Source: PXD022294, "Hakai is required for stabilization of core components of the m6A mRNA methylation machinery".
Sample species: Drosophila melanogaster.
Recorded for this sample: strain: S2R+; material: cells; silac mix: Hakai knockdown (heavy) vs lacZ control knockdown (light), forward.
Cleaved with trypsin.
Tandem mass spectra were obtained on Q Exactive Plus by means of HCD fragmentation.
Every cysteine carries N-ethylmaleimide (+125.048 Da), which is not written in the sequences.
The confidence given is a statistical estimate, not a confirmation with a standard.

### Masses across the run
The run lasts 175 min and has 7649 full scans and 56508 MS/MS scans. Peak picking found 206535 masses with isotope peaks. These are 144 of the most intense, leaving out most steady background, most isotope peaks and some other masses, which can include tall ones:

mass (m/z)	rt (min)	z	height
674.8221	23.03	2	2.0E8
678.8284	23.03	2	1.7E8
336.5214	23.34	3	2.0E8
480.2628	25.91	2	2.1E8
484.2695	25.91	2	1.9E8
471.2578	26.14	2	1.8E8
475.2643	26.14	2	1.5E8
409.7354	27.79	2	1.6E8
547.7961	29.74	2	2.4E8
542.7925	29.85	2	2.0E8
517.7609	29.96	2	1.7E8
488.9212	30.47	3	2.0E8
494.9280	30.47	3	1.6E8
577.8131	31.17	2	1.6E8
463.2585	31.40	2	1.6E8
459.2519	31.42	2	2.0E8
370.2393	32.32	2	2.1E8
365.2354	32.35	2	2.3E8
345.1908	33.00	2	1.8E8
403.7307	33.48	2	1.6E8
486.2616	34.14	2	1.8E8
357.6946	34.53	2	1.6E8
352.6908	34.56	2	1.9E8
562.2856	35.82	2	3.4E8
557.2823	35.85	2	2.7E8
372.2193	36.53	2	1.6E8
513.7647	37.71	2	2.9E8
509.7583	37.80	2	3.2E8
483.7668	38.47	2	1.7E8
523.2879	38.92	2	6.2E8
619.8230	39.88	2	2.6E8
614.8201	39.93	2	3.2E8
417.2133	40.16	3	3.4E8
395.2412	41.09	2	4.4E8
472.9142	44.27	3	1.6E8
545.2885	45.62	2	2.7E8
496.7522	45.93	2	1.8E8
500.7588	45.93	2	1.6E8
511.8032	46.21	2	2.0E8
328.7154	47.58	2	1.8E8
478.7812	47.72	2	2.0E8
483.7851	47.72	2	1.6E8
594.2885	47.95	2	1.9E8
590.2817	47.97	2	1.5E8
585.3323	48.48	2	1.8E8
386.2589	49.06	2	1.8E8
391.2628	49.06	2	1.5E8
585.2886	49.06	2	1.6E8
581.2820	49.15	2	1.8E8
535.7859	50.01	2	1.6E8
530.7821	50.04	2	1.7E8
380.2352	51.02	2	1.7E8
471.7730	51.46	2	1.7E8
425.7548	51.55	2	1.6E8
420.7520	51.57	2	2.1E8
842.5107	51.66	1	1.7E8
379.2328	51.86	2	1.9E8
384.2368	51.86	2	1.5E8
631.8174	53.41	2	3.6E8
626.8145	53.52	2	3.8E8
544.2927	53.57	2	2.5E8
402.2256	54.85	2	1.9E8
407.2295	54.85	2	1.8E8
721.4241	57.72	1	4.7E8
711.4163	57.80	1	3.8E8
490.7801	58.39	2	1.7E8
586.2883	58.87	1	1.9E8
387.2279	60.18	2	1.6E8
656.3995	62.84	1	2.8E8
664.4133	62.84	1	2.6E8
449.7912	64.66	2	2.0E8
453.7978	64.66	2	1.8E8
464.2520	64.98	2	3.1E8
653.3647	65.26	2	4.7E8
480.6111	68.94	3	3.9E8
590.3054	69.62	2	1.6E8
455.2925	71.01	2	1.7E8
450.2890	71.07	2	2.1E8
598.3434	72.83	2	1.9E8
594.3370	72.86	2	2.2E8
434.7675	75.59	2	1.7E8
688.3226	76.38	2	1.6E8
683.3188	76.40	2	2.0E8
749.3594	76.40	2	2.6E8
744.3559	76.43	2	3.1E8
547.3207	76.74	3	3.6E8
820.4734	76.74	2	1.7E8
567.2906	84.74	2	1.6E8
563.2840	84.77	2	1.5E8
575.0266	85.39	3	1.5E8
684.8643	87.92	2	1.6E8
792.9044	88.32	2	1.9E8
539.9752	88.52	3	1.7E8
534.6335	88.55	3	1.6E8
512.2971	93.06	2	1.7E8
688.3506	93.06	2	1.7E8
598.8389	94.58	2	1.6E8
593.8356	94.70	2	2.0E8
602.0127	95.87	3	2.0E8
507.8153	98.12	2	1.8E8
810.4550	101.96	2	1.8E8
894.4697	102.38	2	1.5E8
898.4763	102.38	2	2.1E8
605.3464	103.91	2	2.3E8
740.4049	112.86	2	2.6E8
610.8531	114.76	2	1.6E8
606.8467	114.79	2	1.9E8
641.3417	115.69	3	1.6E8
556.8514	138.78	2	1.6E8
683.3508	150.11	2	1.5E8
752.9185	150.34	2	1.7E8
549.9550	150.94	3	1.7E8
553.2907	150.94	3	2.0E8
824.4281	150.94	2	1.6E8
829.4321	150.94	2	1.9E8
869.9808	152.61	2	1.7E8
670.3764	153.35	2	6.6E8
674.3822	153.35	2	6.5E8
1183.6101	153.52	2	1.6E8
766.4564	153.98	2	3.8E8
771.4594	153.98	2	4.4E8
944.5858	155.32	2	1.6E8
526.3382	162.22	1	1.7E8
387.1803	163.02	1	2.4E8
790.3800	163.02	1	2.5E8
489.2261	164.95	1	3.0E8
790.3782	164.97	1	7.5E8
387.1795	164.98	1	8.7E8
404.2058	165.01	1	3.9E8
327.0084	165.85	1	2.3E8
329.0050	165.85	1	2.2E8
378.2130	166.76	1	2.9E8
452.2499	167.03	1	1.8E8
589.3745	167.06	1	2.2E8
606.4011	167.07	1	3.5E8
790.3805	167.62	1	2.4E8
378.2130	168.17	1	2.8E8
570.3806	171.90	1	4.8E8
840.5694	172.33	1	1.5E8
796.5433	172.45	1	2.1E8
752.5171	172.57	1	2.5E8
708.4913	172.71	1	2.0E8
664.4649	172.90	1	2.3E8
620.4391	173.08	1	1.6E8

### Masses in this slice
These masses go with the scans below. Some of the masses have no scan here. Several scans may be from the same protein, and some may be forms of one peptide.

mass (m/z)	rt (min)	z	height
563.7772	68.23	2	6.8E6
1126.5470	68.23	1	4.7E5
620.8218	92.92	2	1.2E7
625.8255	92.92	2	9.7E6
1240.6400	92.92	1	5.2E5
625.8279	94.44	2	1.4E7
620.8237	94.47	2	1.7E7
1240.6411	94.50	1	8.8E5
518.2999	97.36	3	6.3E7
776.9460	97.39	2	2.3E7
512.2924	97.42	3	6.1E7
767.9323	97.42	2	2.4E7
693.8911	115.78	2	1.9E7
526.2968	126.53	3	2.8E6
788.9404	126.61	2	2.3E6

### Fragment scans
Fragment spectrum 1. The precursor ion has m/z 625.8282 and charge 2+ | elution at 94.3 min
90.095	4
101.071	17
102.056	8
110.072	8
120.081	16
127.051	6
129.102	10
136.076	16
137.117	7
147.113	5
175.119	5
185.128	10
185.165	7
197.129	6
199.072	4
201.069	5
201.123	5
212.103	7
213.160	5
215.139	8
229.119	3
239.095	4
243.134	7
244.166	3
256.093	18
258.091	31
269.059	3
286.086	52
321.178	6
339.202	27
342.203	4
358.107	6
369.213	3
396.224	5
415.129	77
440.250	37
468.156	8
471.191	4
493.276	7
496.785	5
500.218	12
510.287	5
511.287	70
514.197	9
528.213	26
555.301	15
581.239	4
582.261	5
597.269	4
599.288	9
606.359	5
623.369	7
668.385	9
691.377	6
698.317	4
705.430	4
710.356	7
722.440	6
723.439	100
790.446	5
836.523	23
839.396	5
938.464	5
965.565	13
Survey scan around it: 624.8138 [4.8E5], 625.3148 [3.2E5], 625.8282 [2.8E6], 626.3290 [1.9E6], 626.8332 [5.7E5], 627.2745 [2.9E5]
What it could be:
1. GCEIVIATPGR(+10.01): 99%
Source protein: ATP-dependent RNA helicase p62 (Rm62, P19109)
Ion assignments:
* 102.056 = immonium E
* 185.128 = y1
* 185.165 = internal IV-CO
* 213.160 = internal IV
* 215.139 = internal EI-CO
* 243.134 = internal EI
* 258.091 = a2
* 286.086 = b2
* 339.202 = y3
* 342.203 = internal EIV
* 358.107 = internal CE
* 415.129 = b3
* 440.250 = y4
* 471.191 = internal CEI
* 493.276 = y5-H2O
* 500.218 = a4
* 511.287 = y5
* 528.213 = b4
* 606.359 = y6-H2O
* 705.430 = y7-H2O
* 723.439 = y7
* 836.523 = y8
* 965.565 = y9

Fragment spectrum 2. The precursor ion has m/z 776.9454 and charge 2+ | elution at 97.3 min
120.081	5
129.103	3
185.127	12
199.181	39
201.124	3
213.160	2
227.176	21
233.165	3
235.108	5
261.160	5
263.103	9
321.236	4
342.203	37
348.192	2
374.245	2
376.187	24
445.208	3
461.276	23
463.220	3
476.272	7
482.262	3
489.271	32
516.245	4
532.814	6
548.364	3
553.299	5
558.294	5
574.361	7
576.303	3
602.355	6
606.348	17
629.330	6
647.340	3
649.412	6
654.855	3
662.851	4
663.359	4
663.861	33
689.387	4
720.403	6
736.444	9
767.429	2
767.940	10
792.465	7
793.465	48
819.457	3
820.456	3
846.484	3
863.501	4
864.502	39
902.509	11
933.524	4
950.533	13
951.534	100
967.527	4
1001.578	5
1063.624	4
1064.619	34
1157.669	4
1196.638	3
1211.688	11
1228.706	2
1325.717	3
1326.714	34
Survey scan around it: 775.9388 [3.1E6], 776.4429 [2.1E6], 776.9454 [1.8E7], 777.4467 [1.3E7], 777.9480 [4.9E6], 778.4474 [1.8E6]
What it could be:
1. LIDFLSAGSTNLK(+8.01)R(+10.01): 99%
Source protein: ATP-dependent RNA helicase p62 (Rm62, P19109)
Ion assignments:
* 120.081 = immonium F
* 185.127 = y1
* 199.181 = a2
* 201.124 = internal LS
* 227.176 = b2
* 233.165 = internal FL-CO
* 235.108 = internal DF-CO
* 261.160 = internal FL
* 263.103 = internal DF
* 321.236 = y2
* 342.203 = b3
* 348.192 = internal FLS
* 376.187 = internal IDF
* 461.276 = a4
* 463.220 = internal DFLS
* 476.272 = y9++
* 489.271 = b4
* 532.814 = y10++
* 548.364 = y4
* 574.361 = a5
* 602.355 = b5
* 606.348 = y11++
* 649.412 = y5
* 654.855 = y12-H2O++
* 663.861 = y12++
* 689.387 = b6
* 720.403 = y13++
* 736.444 = y6
* 767.940 = precursor-H2O++
* 793.465 = y7
* 846.484 = y8-H2O
* 864.502 = y8
* 933.524 = y9-H2O
* 951.534 = y9
* 1064.619 = y10
* 1211.688 = y11
* 1326.714 = y12

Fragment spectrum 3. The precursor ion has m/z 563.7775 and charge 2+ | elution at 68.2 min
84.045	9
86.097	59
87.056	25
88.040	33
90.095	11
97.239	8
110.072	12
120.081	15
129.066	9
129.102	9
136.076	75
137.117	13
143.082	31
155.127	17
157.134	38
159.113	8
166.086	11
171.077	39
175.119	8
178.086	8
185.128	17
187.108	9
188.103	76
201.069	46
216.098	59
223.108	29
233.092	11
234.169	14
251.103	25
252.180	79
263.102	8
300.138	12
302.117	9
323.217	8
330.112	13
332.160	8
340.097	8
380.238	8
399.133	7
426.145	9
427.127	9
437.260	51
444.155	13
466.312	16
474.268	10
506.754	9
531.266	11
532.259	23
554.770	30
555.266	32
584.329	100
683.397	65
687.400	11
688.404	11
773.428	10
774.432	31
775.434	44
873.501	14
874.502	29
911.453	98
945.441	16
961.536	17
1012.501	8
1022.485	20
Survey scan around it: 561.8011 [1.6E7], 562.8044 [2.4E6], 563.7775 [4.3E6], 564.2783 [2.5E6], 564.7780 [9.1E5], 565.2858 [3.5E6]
What it could be:
1. NTCVFGGAPK(+8.01): 99%
Source protein: ATP-dependent RNA helicase p62 (Rm62, P19109)
Ion assignments:
* 87.056 = a1
* 120.081 = immonium F
* 129.066 = internal GA
* 137.117 = y1-H2O
* 155.127 = y1
* 188.103 = a2
* 216.098 = b2
* 234.169 = y2-H2O
* 252.180 = y2
* 302.117 = internal TC-CO
* 323.217 = y3
* 330.112 = internal TC
* 380.238 = y4
* 426.145 = b3-H2O
* 427.127 = b3-NH3
* 437.260 = y5
* 444.155 = b3
* 506.754 = y9++
* 554.770 = precursor-H2O++
* 555.266 = precursor-NH3++
* 584.329 = y6
* 683.397 = y7
* 911.453 = y8
* 1012.501 = y9

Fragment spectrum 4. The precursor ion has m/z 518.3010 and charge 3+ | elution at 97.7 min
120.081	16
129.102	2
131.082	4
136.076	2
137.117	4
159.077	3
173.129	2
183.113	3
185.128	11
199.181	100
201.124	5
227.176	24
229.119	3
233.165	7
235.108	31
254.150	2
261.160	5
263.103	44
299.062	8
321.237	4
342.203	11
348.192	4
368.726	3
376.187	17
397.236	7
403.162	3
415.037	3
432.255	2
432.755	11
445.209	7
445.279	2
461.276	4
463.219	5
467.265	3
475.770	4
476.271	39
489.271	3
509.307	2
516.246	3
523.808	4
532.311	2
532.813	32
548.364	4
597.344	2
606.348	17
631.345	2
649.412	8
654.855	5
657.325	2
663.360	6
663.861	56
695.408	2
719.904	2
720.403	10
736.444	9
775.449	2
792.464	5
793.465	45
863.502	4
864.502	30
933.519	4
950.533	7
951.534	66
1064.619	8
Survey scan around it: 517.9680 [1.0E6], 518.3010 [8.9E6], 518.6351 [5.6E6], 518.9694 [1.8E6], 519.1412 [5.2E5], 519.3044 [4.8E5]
The same neutral mass as scan 2, at another charge and at about the same time. The peaks in common include scan 2's y8, y9, y9++, y10, y10++, y11++, y12++ and y13++.
What it could be:
1. LIDFLSAGSTNLK(+8.01)R(+10.01): 99%
Source protein: ATP-dependent RNA helicase p62 (Rm62, P19109)
Ion assignments:
* 120.081 = immonium F
* 131.082 = internal SA-CO
* 159.077 = internal SA
* 173.129 = internal LS-CO
* 183.113 = internal LS-H2O
* 185.128 = y1
* 199.181 = a2
* 201.124 = internal LS
* 227.176 = b2
* 229.119 = internal ID
* 233.165 = internal FL-CO
* 235.108 = internal DF-CO
* 261.160 = internal FL
* 263.103 = internal DF
* 321.237 = y2
* 342.203 = b3
* 348.192 = internal FLS
* 368.726 = y6++
* 376.187 = internal IDF
* 397.236 = y7++
* 432.755 = y8++
* 461.276 = a4
* 463.219 = internal DFLS
* 467.265 = y9-H2O++
* 476.271 = y9++
* 489.271 = b4
* 523.808 = y10-H2O++
* 532.813 = y10++
* 548.364 = y4
* 597.344 = y11-H2O++
* 606.348 = y11++
* 649.412 = y5
* 654.855 = y12-H2O++
* 663.861 = y12++
* 720.403 = y13++
* 736.444 = y6
* 775.449 = y7-H2O
* 793.465 = y7
* 864.502 = y8
* 933.519 = y9-H2O
* 951.534 = y9
* 1064.619 = y10

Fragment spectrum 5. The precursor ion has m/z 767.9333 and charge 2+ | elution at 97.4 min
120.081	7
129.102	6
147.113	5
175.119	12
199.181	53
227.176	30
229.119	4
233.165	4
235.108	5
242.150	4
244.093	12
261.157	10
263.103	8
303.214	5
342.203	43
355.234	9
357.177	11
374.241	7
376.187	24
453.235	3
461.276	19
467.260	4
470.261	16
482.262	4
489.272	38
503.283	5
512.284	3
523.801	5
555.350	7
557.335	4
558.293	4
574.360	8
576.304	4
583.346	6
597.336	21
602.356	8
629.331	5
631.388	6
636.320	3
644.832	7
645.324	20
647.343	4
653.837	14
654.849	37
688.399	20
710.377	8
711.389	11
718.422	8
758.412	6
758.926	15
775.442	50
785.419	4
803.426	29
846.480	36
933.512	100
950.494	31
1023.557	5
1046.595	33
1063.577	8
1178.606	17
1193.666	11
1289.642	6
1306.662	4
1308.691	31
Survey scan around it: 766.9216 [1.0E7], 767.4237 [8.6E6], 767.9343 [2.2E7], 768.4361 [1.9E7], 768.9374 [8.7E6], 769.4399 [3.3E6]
Compared with scan 2, this peptide measures about 18.02 Da lighter. Shared peaks include scan 2's b2, b3, b4 and b5. Moved by the same mass: scan 2's y2 to 303.214, y5 to 631.388, y6 to 718.422, y7 to 775.442, y8 to 846.480.
What it could be:
1. LIDFLSAGSTNLKR: 99%
Source protein: ATP-dependent RNA helicase p62 (Rm62, P19109)
Ion assignments:
* 120.081 = immonium F
* 175.119 = y1
* 199.181 = a2
* 227.176 = b2
* 229.119 = internal ID
* 235.108 = internal DF-CO
* 263.103 = internal DF
* 303.214 = y2
* 342.203 = b3
* 376.187 = internal IDF
* 461.276 = a4
* 467.260 = y9++
* 489.272 = b4
* 523.801 = y10++
* 574.360 = a5
* 597.336 = y11++
* 602.356 = b5
* 631.388 = y5
* 654.849 = y12++
* 711.389 = y13++
* 718.422 = y6
* 758.412 = y7-NH3
* 758.926 = precursor-H2O++
* 775.442 = y7
* 846.480 = y8
* 933.512 = y9
* 1046.595 = y10
* 1193.666 = y11
* 1308.691 = y12
Likely also present: LLQDLFNGKELNK [z=2] - y1 147.113, y2 261.157, b3 355.234, y3 374.241, b4 470.261, y4 503.283, b5 583.346, y6 688.399

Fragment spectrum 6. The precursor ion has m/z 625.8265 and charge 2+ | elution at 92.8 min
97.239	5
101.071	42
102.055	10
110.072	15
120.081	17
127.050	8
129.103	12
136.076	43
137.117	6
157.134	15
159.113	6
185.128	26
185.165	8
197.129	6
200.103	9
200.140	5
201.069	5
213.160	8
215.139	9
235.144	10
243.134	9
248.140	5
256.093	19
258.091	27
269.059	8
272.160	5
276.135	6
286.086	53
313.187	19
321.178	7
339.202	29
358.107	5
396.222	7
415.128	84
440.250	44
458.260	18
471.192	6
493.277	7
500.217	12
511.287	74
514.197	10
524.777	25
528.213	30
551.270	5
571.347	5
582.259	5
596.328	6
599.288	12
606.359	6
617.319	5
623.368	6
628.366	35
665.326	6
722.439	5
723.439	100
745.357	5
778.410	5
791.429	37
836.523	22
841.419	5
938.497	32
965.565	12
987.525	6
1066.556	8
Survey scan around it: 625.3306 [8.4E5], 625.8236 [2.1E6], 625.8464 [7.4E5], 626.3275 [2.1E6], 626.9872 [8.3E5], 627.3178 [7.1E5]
The same precursor as scan 1, but 2 min earlier. Recurring here: that scan's b4, y1, y3, y4, y5, y7, y8 and y9.
What it could be:
1. GCEIVIATPGR(+10.01): 99%
Source protein: ATP-dependent RNA helicase p62 (Rm62, P19109)
Ion assignments:
* 102.055 = immonium E
* 185.128 = y1
* 185.165 = internal IV-CO
* 213.160 = internal IV
* 215.139 = internal EI-CO
* 243.134 = internal EI
* 258.091 = a2
* 286.086 = b2
* 339.202 = y3
* 358.107 = internal CE
* 415.128 = b3
* 440.250 = y4
* 471.192 = internal CEI
* 493.277 = y5-H2O
* 500.217 = a4
* 511.287 = y5
* 528.213 = b4
* 606.359 = y6-H2O
* 617.319 = precursor-NH3++
* 723.439 = y7
* 836.523 = y8
* 965.565 = y9

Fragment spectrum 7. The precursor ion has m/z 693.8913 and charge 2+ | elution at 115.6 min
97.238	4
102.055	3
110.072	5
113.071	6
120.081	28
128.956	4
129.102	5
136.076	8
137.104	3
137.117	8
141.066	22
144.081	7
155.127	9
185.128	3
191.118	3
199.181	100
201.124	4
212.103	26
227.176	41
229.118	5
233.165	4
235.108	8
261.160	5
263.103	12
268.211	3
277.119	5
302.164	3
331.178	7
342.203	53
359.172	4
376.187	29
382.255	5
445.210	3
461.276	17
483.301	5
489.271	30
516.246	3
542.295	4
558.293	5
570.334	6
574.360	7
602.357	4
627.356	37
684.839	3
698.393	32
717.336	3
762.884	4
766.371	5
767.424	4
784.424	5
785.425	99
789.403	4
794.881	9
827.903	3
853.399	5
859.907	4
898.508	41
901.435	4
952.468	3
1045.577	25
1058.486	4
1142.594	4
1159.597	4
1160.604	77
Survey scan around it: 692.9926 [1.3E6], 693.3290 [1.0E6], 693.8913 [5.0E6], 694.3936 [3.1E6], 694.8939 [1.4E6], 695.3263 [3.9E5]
Compared with scan 5, this peptide measures about 148.08 Da lighter. Recurring here: that scan's b2, b3, b4 and b5. Shifted by that mass: that scan's y2 to 155.127 (y1 here), y5 to 483.301 (y4 here), y6 to 570.334 (y5 here), y7 to 627.356 (y6 here), y8 to 698.393 (y7 here).
What it could be:
1. LIDFLSAGSTNLK(+8.01): 99%
Source protein: ATP-dependent RNA helicase p62 (Rm62, P19109)
Ion assignments:
* 120.081 = immonium F
* 137.117 = y1-H2O
* 155.127 = y1
* 199.181 = a2
* 201.124 = internal LS
* 227.176 = b2
* 229.118 = internal ID
* 233.165 = internal FL-CO
* 235.108 = internal DF-CO
* 261.160 = internal FL
* 263.103 = internal DF
* 268.211 = y2
* 342.203 = b3
* 376.187 = internal IDF
* 382.255 = y3
* 461.276 = a4
* 483.301 = y4
* 489.271 = b4
* 570.334 = y5
* 574.360 = a5
* 602.357 = b5
* 627.356 = y6
* 698.393 = y7
* 785.425 = y8
* 898.508 = y9
* 1045.577 = y10
* 1142.594 = y11-H2O
* 1160.604 = y11

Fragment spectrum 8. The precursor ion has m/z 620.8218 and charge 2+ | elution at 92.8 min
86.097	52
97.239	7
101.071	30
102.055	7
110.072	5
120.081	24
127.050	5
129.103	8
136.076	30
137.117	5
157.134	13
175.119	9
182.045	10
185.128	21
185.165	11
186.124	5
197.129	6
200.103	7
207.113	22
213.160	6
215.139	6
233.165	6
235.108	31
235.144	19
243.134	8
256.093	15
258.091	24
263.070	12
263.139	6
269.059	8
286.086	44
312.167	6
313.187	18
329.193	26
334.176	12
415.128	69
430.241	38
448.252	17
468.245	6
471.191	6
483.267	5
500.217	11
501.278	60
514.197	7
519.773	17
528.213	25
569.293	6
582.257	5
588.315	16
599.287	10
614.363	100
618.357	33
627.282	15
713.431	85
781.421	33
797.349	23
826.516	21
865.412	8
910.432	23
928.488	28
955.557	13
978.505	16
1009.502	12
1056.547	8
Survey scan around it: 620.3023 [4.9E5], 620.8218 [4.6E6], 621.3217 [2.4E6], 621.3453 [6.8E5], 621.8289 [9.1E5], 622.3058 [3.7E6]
Against scan 6, this peptide measures about 10.01 Da lighter. Recurring here: that scan's b2, b3 and b4. Moved by the same mass: scan 6's y1 to 175.119, y3 to 329.193, y4 to 430.241, y5 to 501.278, y7 to 713.431.
What it could be:
1. GCEIVIATPGR: 99%
Source protein: ATP-dependent RNA helicase p62 (Rm62, P19109)
Ion assignments:
* 86.097 = immonium L/I
* 102.055 = immonium E
* 157.134 = internal IA-CO
* 175.119 = y1
* 185.128 = internal IA
* 185.165 = internal IV-CO
* 213.160 = internal IV
* 215.139 = internal EI-CO
* 243.134 = internal EI
* 258.091 = a2
* 286.086 = b2
* 312.167 = y3-NH3
* 329.193 = y3
* 415.128 = b3
* 430.241 = y4
* 471.191 = internal CEI
* 483.267 = y5-H2O
* 500.217 = a4
* 501.278 = y5
* 528.213 = b4
* 599.287 = a5
* 614.363 = y6
* 627.282 = b5
* 713.431 = y7
* 826.516 = y8
* 955.557 = y9
* 1009.502 = b9

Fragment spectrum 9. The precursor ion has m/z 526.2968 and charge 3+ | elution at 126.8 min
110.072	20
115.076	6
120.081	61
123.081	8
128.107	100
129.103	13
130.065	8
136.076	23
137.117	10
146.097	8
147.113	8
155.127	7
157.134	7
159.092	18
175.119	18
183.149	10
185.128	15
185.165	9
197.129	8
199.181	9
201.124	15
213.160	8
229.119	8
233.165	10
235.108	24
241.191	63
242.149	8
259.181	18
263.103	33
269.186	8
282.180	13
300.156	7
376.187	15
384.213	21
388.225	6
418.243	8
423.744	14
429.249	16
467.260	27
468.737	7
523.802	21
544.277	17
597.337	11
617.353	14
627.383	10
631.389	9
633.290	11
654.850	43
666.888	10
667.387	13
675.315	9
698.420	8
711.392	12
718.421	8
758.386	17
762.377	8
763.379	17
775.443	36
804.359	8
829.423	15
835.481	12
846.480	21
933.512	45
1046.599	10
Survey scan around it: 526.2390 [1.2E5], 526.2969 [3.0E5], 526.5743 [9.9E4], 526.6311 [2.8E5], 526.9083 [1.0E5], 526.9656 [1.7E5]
Relative to scan 5, the neutral mass is about 42.02 Da heavier. Shared peaks include scan 5's y8, y9, y9++, y10, y10++, y11++, y12++ and y13++. Shifted by that mass: that scan's b2 to 269.186, b3 to 384.213.
What it could be:
1. (+42.01)-LIDFLSAGSTNLKR: 80%
Source protein: ATP-dependent RNA helicase p62 (Rm62, P19109), if the peptide is right
Ion assignments:
* 120.081 = immonium F
* 128.107 = a1
* 175.119 = y1
* 201.124 = internal LS
* 229.119 = internal ID
* 235.108 = internal DF-CO
* 241.191 = a2
* 263.103 = internal DF
* 269.186 = b2
* 376.187 = internal IDF
* 384.213 = b3
* 388.225 = y7++
* 423.744 = y8++
* 467.260 = y9++
* 523.802 = y10++
* 597.337 = y11++
* 631.389 = y5
* 654.850 = y12++
* 711.392 = y13++
* 718.421 = y6
* 775.443 = y7
* 846.480 = y8
* 933.512 = y9
* 1046.599 = y10

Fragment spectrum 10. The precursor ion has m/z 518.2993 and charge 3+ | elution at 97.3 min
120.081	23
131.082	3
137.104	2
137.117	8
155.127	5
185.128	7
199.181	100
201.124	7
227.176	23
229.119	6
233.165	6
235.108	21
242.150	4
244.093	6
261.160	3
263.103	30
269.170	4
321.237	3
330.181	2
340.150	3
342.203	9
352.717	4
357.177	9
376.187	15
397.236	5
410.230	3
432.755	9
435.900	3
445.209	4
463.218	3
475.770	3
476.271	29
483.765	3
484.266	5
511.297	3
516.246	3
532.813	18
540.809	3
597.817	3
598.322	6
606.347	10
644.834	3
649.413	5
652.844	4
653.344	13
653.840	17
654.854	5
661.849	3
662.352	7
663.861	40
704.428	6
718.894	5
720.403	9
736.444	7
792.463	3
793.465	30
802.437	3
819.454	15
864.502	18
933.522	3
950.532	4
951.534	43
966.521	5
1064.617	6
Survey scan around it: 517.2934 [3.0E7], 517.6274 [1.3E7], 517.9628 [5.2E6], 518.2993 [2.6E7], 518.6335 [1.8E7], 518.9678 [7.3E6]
The same neutral mass as scan 2, in a different charge state and at about the same time. The peaks in common include that scan's y8, y9, y9++, y10, y10++, y11++, y12++ and y13++.
What it could be:
1. LIDFLSAGSTNLK(+8.01)R(+10.01): 99%
Source protein: ATP-dependent RNA helicase p62 (Rm62, P19109)
Ion assignments:
* 120.081 = immonium F
* 185.128 = y1
* 199.181 = a2
* 201.124 = internal LS
* 227.176 = b2
* 229.119 = internal ID
* 233.165 = internal FL-CO
* 235.108 = internal DF-CO
* 261.160 = internal FL
* 263.103 = internal DF
* 321.237 = y2
* 342.203 = b3
* 376.187 = internal IDF
* 397.236 = y7++
* 432.755 = y8++
* 463.218 = internal DFLS
* 476.271 = y9++
* 532.813 = y10++
* 606.347 = y11++
* 649.413 = y5
* 654.854 = y12-H2O++
* 663.861 = y12++
* 720.403 = y13++
* 736.444 = y6
* 793.465 = y7
* 864.502 = y8
* 933.522 = y9-H2O
* 951.534 = y9
* 1064.617 = y10

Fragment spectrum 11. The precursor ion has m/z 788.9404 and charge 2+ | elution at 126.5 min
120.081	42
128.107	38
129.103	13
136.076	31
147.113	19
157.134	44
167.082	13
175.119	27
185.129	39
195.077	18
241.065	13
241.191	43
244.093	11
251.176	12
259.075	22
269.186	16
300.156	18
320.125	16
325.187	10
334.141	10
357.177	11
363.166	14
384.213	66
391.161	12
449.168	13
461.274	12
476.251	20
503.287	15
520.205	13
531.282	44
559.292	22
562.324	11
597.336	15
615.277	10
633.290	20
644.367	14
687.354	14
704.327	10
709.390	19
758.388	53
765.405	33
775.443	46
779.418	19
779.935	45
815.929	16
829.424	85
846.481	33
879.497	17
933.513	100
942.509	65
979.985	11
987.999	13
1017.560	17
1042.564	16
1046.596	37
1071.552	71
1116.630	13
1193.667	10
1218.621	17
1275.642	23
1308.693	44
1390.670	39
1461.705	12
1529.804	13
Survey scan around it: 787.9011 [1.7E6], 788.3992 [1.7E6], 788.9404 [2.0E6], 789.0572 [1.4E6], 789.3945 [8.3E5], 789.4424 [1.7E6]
Against scan 5, this peptide measures about 42.01 Da heavier. Shared peaks include that scan's y1, y7, y8, y9, y10, y11, y11++ and y12. Moved by the same mass: scan 5's b2 to 269.186, b3 to 384.213, b4 to 531.282, b5 to 644.367.
What it could be:
1. (+42.01)-LIDFLSAGSTNLKR: 80%
Source protein: ATP-dependent RNA helicase p62 (Rm62, P19109), if the peptide is right
Ion assignments:
* 120.081 = immonium F
* 128.107 = a1
* 175.119 = y1
* 241.191 = a2
* 251.176 = b2-H2O
* 269.186 = b2
* 384.213 = b3
* 503.287 = a4
* 531.282 = b4
* 597.336 = y11++
* 644.367 = b5
* 775.443 = y7
* 779.935 = precursor-H2O++
* 846.481 = y8
* 933.513 = y9
* 1046.596 = y10
* 1193.667 = y11
* 1308.693 = y12

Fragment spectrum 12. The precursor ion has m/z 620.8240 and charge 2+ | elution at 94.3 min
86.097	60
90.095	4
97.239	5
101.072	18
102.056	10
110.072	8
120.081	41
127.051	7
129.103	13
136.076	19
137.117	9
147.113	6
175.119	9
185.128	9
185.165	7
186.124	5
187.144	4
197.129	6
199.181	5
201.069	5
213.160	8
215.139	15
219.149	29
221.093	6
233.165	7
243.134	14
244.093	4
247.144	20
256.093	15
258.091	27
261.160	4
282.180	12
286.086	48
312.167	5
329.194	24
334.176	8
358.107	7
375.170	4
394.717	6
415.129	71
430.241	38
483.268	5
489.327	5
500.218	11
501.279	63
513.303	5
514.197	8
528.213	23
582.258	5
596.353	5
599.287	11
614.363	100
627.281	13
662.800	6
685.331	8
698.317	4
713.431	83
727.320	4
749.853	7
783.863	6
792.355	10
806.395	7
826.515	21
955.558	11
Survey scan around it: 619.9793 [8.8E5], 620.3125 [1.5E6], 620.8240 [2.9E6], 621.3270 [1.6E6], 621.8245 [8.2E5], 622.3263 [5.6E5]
The same precursor as scan 8. The peaks in common include that scan's y1, y3, y4, y5, y6, y7, y8 and y9.
What it could be:
1. GCEIVIATPGR: 99%
Source protein: ATP-dependent RNA helicase p62 (Rm62, P19109)
Ion assignments:
* 86.097 = immonium L/I
* 102.056 = immonium E
* 175.119 = y1
* 185.128 = internal IA
* 185.165 = internal IV-CO
* 213.160 = internal IV
* 215.139 = internal EI-CO
* 243.134 = internal EI
* 258.091 = a2
* 286.086 = b2
* 312.167 = y3-NH3
* 329.194 = y3
* 358.107 = internal CE
* 415.129 = b3
* 430.241 = y4
* 483.268 = y5-H2O
* 500.218 = a4
* 501.279 = y5
* 528.213 = b4
* 596.353 = y6-H2O
* 599.287 = a5
* 614.363 = y6
* 627.281 = b5
* 713.431 = y7
* 826.515 = y8
* 955.558 = y9

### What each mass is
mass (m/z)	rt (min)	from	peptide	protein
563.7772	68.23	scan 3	NTCVFGGAPK(+8.01)	Rm62
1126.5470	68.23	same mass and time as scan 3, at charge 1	NTCVFGGAPK(+8.01)	Rm62
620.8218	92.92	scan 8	GCEIVIATPGR	Rm62
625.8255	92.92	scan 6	GCEIVIATPGR(+10.01)	Rm62
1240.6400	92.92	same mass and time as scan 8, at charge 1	GCEIVIATPGR	Rm62
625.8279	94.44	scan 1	GCEIVIATPGR(+10.01)	Rm62
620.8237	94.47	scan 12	GCEIVIATPGR	Rm62
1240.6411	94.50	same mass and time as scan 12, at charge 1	GCEIVIATPGR	Rm62
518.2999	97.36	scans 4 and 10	LIDFLSAGSTNLK(+8.01)R(+10.01)	Rm62
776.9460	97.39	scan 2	LIDFLSAGSTNLK(+8.01)R(+10.01)	Rm62
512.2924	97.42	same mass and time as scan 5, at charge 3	LIDFLSAGSTNLKR	Rm62
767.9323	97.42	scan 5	LIDFLSAGSTNLKR	Rm62
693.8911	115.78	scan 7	LIDFLSAGSTNLK(+8.01)	Rm62
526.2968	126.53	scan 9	(+42.01)-LIDFLSAGSTNLKR (uncertain)	Rm62, if the peptide is right
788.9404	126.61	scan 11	(+42.01)-LIDFLSAGSTNLKR (uncertain)	Rm62, if the peptide is right

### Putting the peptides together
- Scans 1, 2, 3, 4, 5, 6, 7, 8, 10 and 12: 4 peptides of ATP-dependent RNA helicase p62 (Rm62, P19109). These scans cover residues 385-394 and 404-428 of its 719 residues. Scans 9 and 11 may belong here too.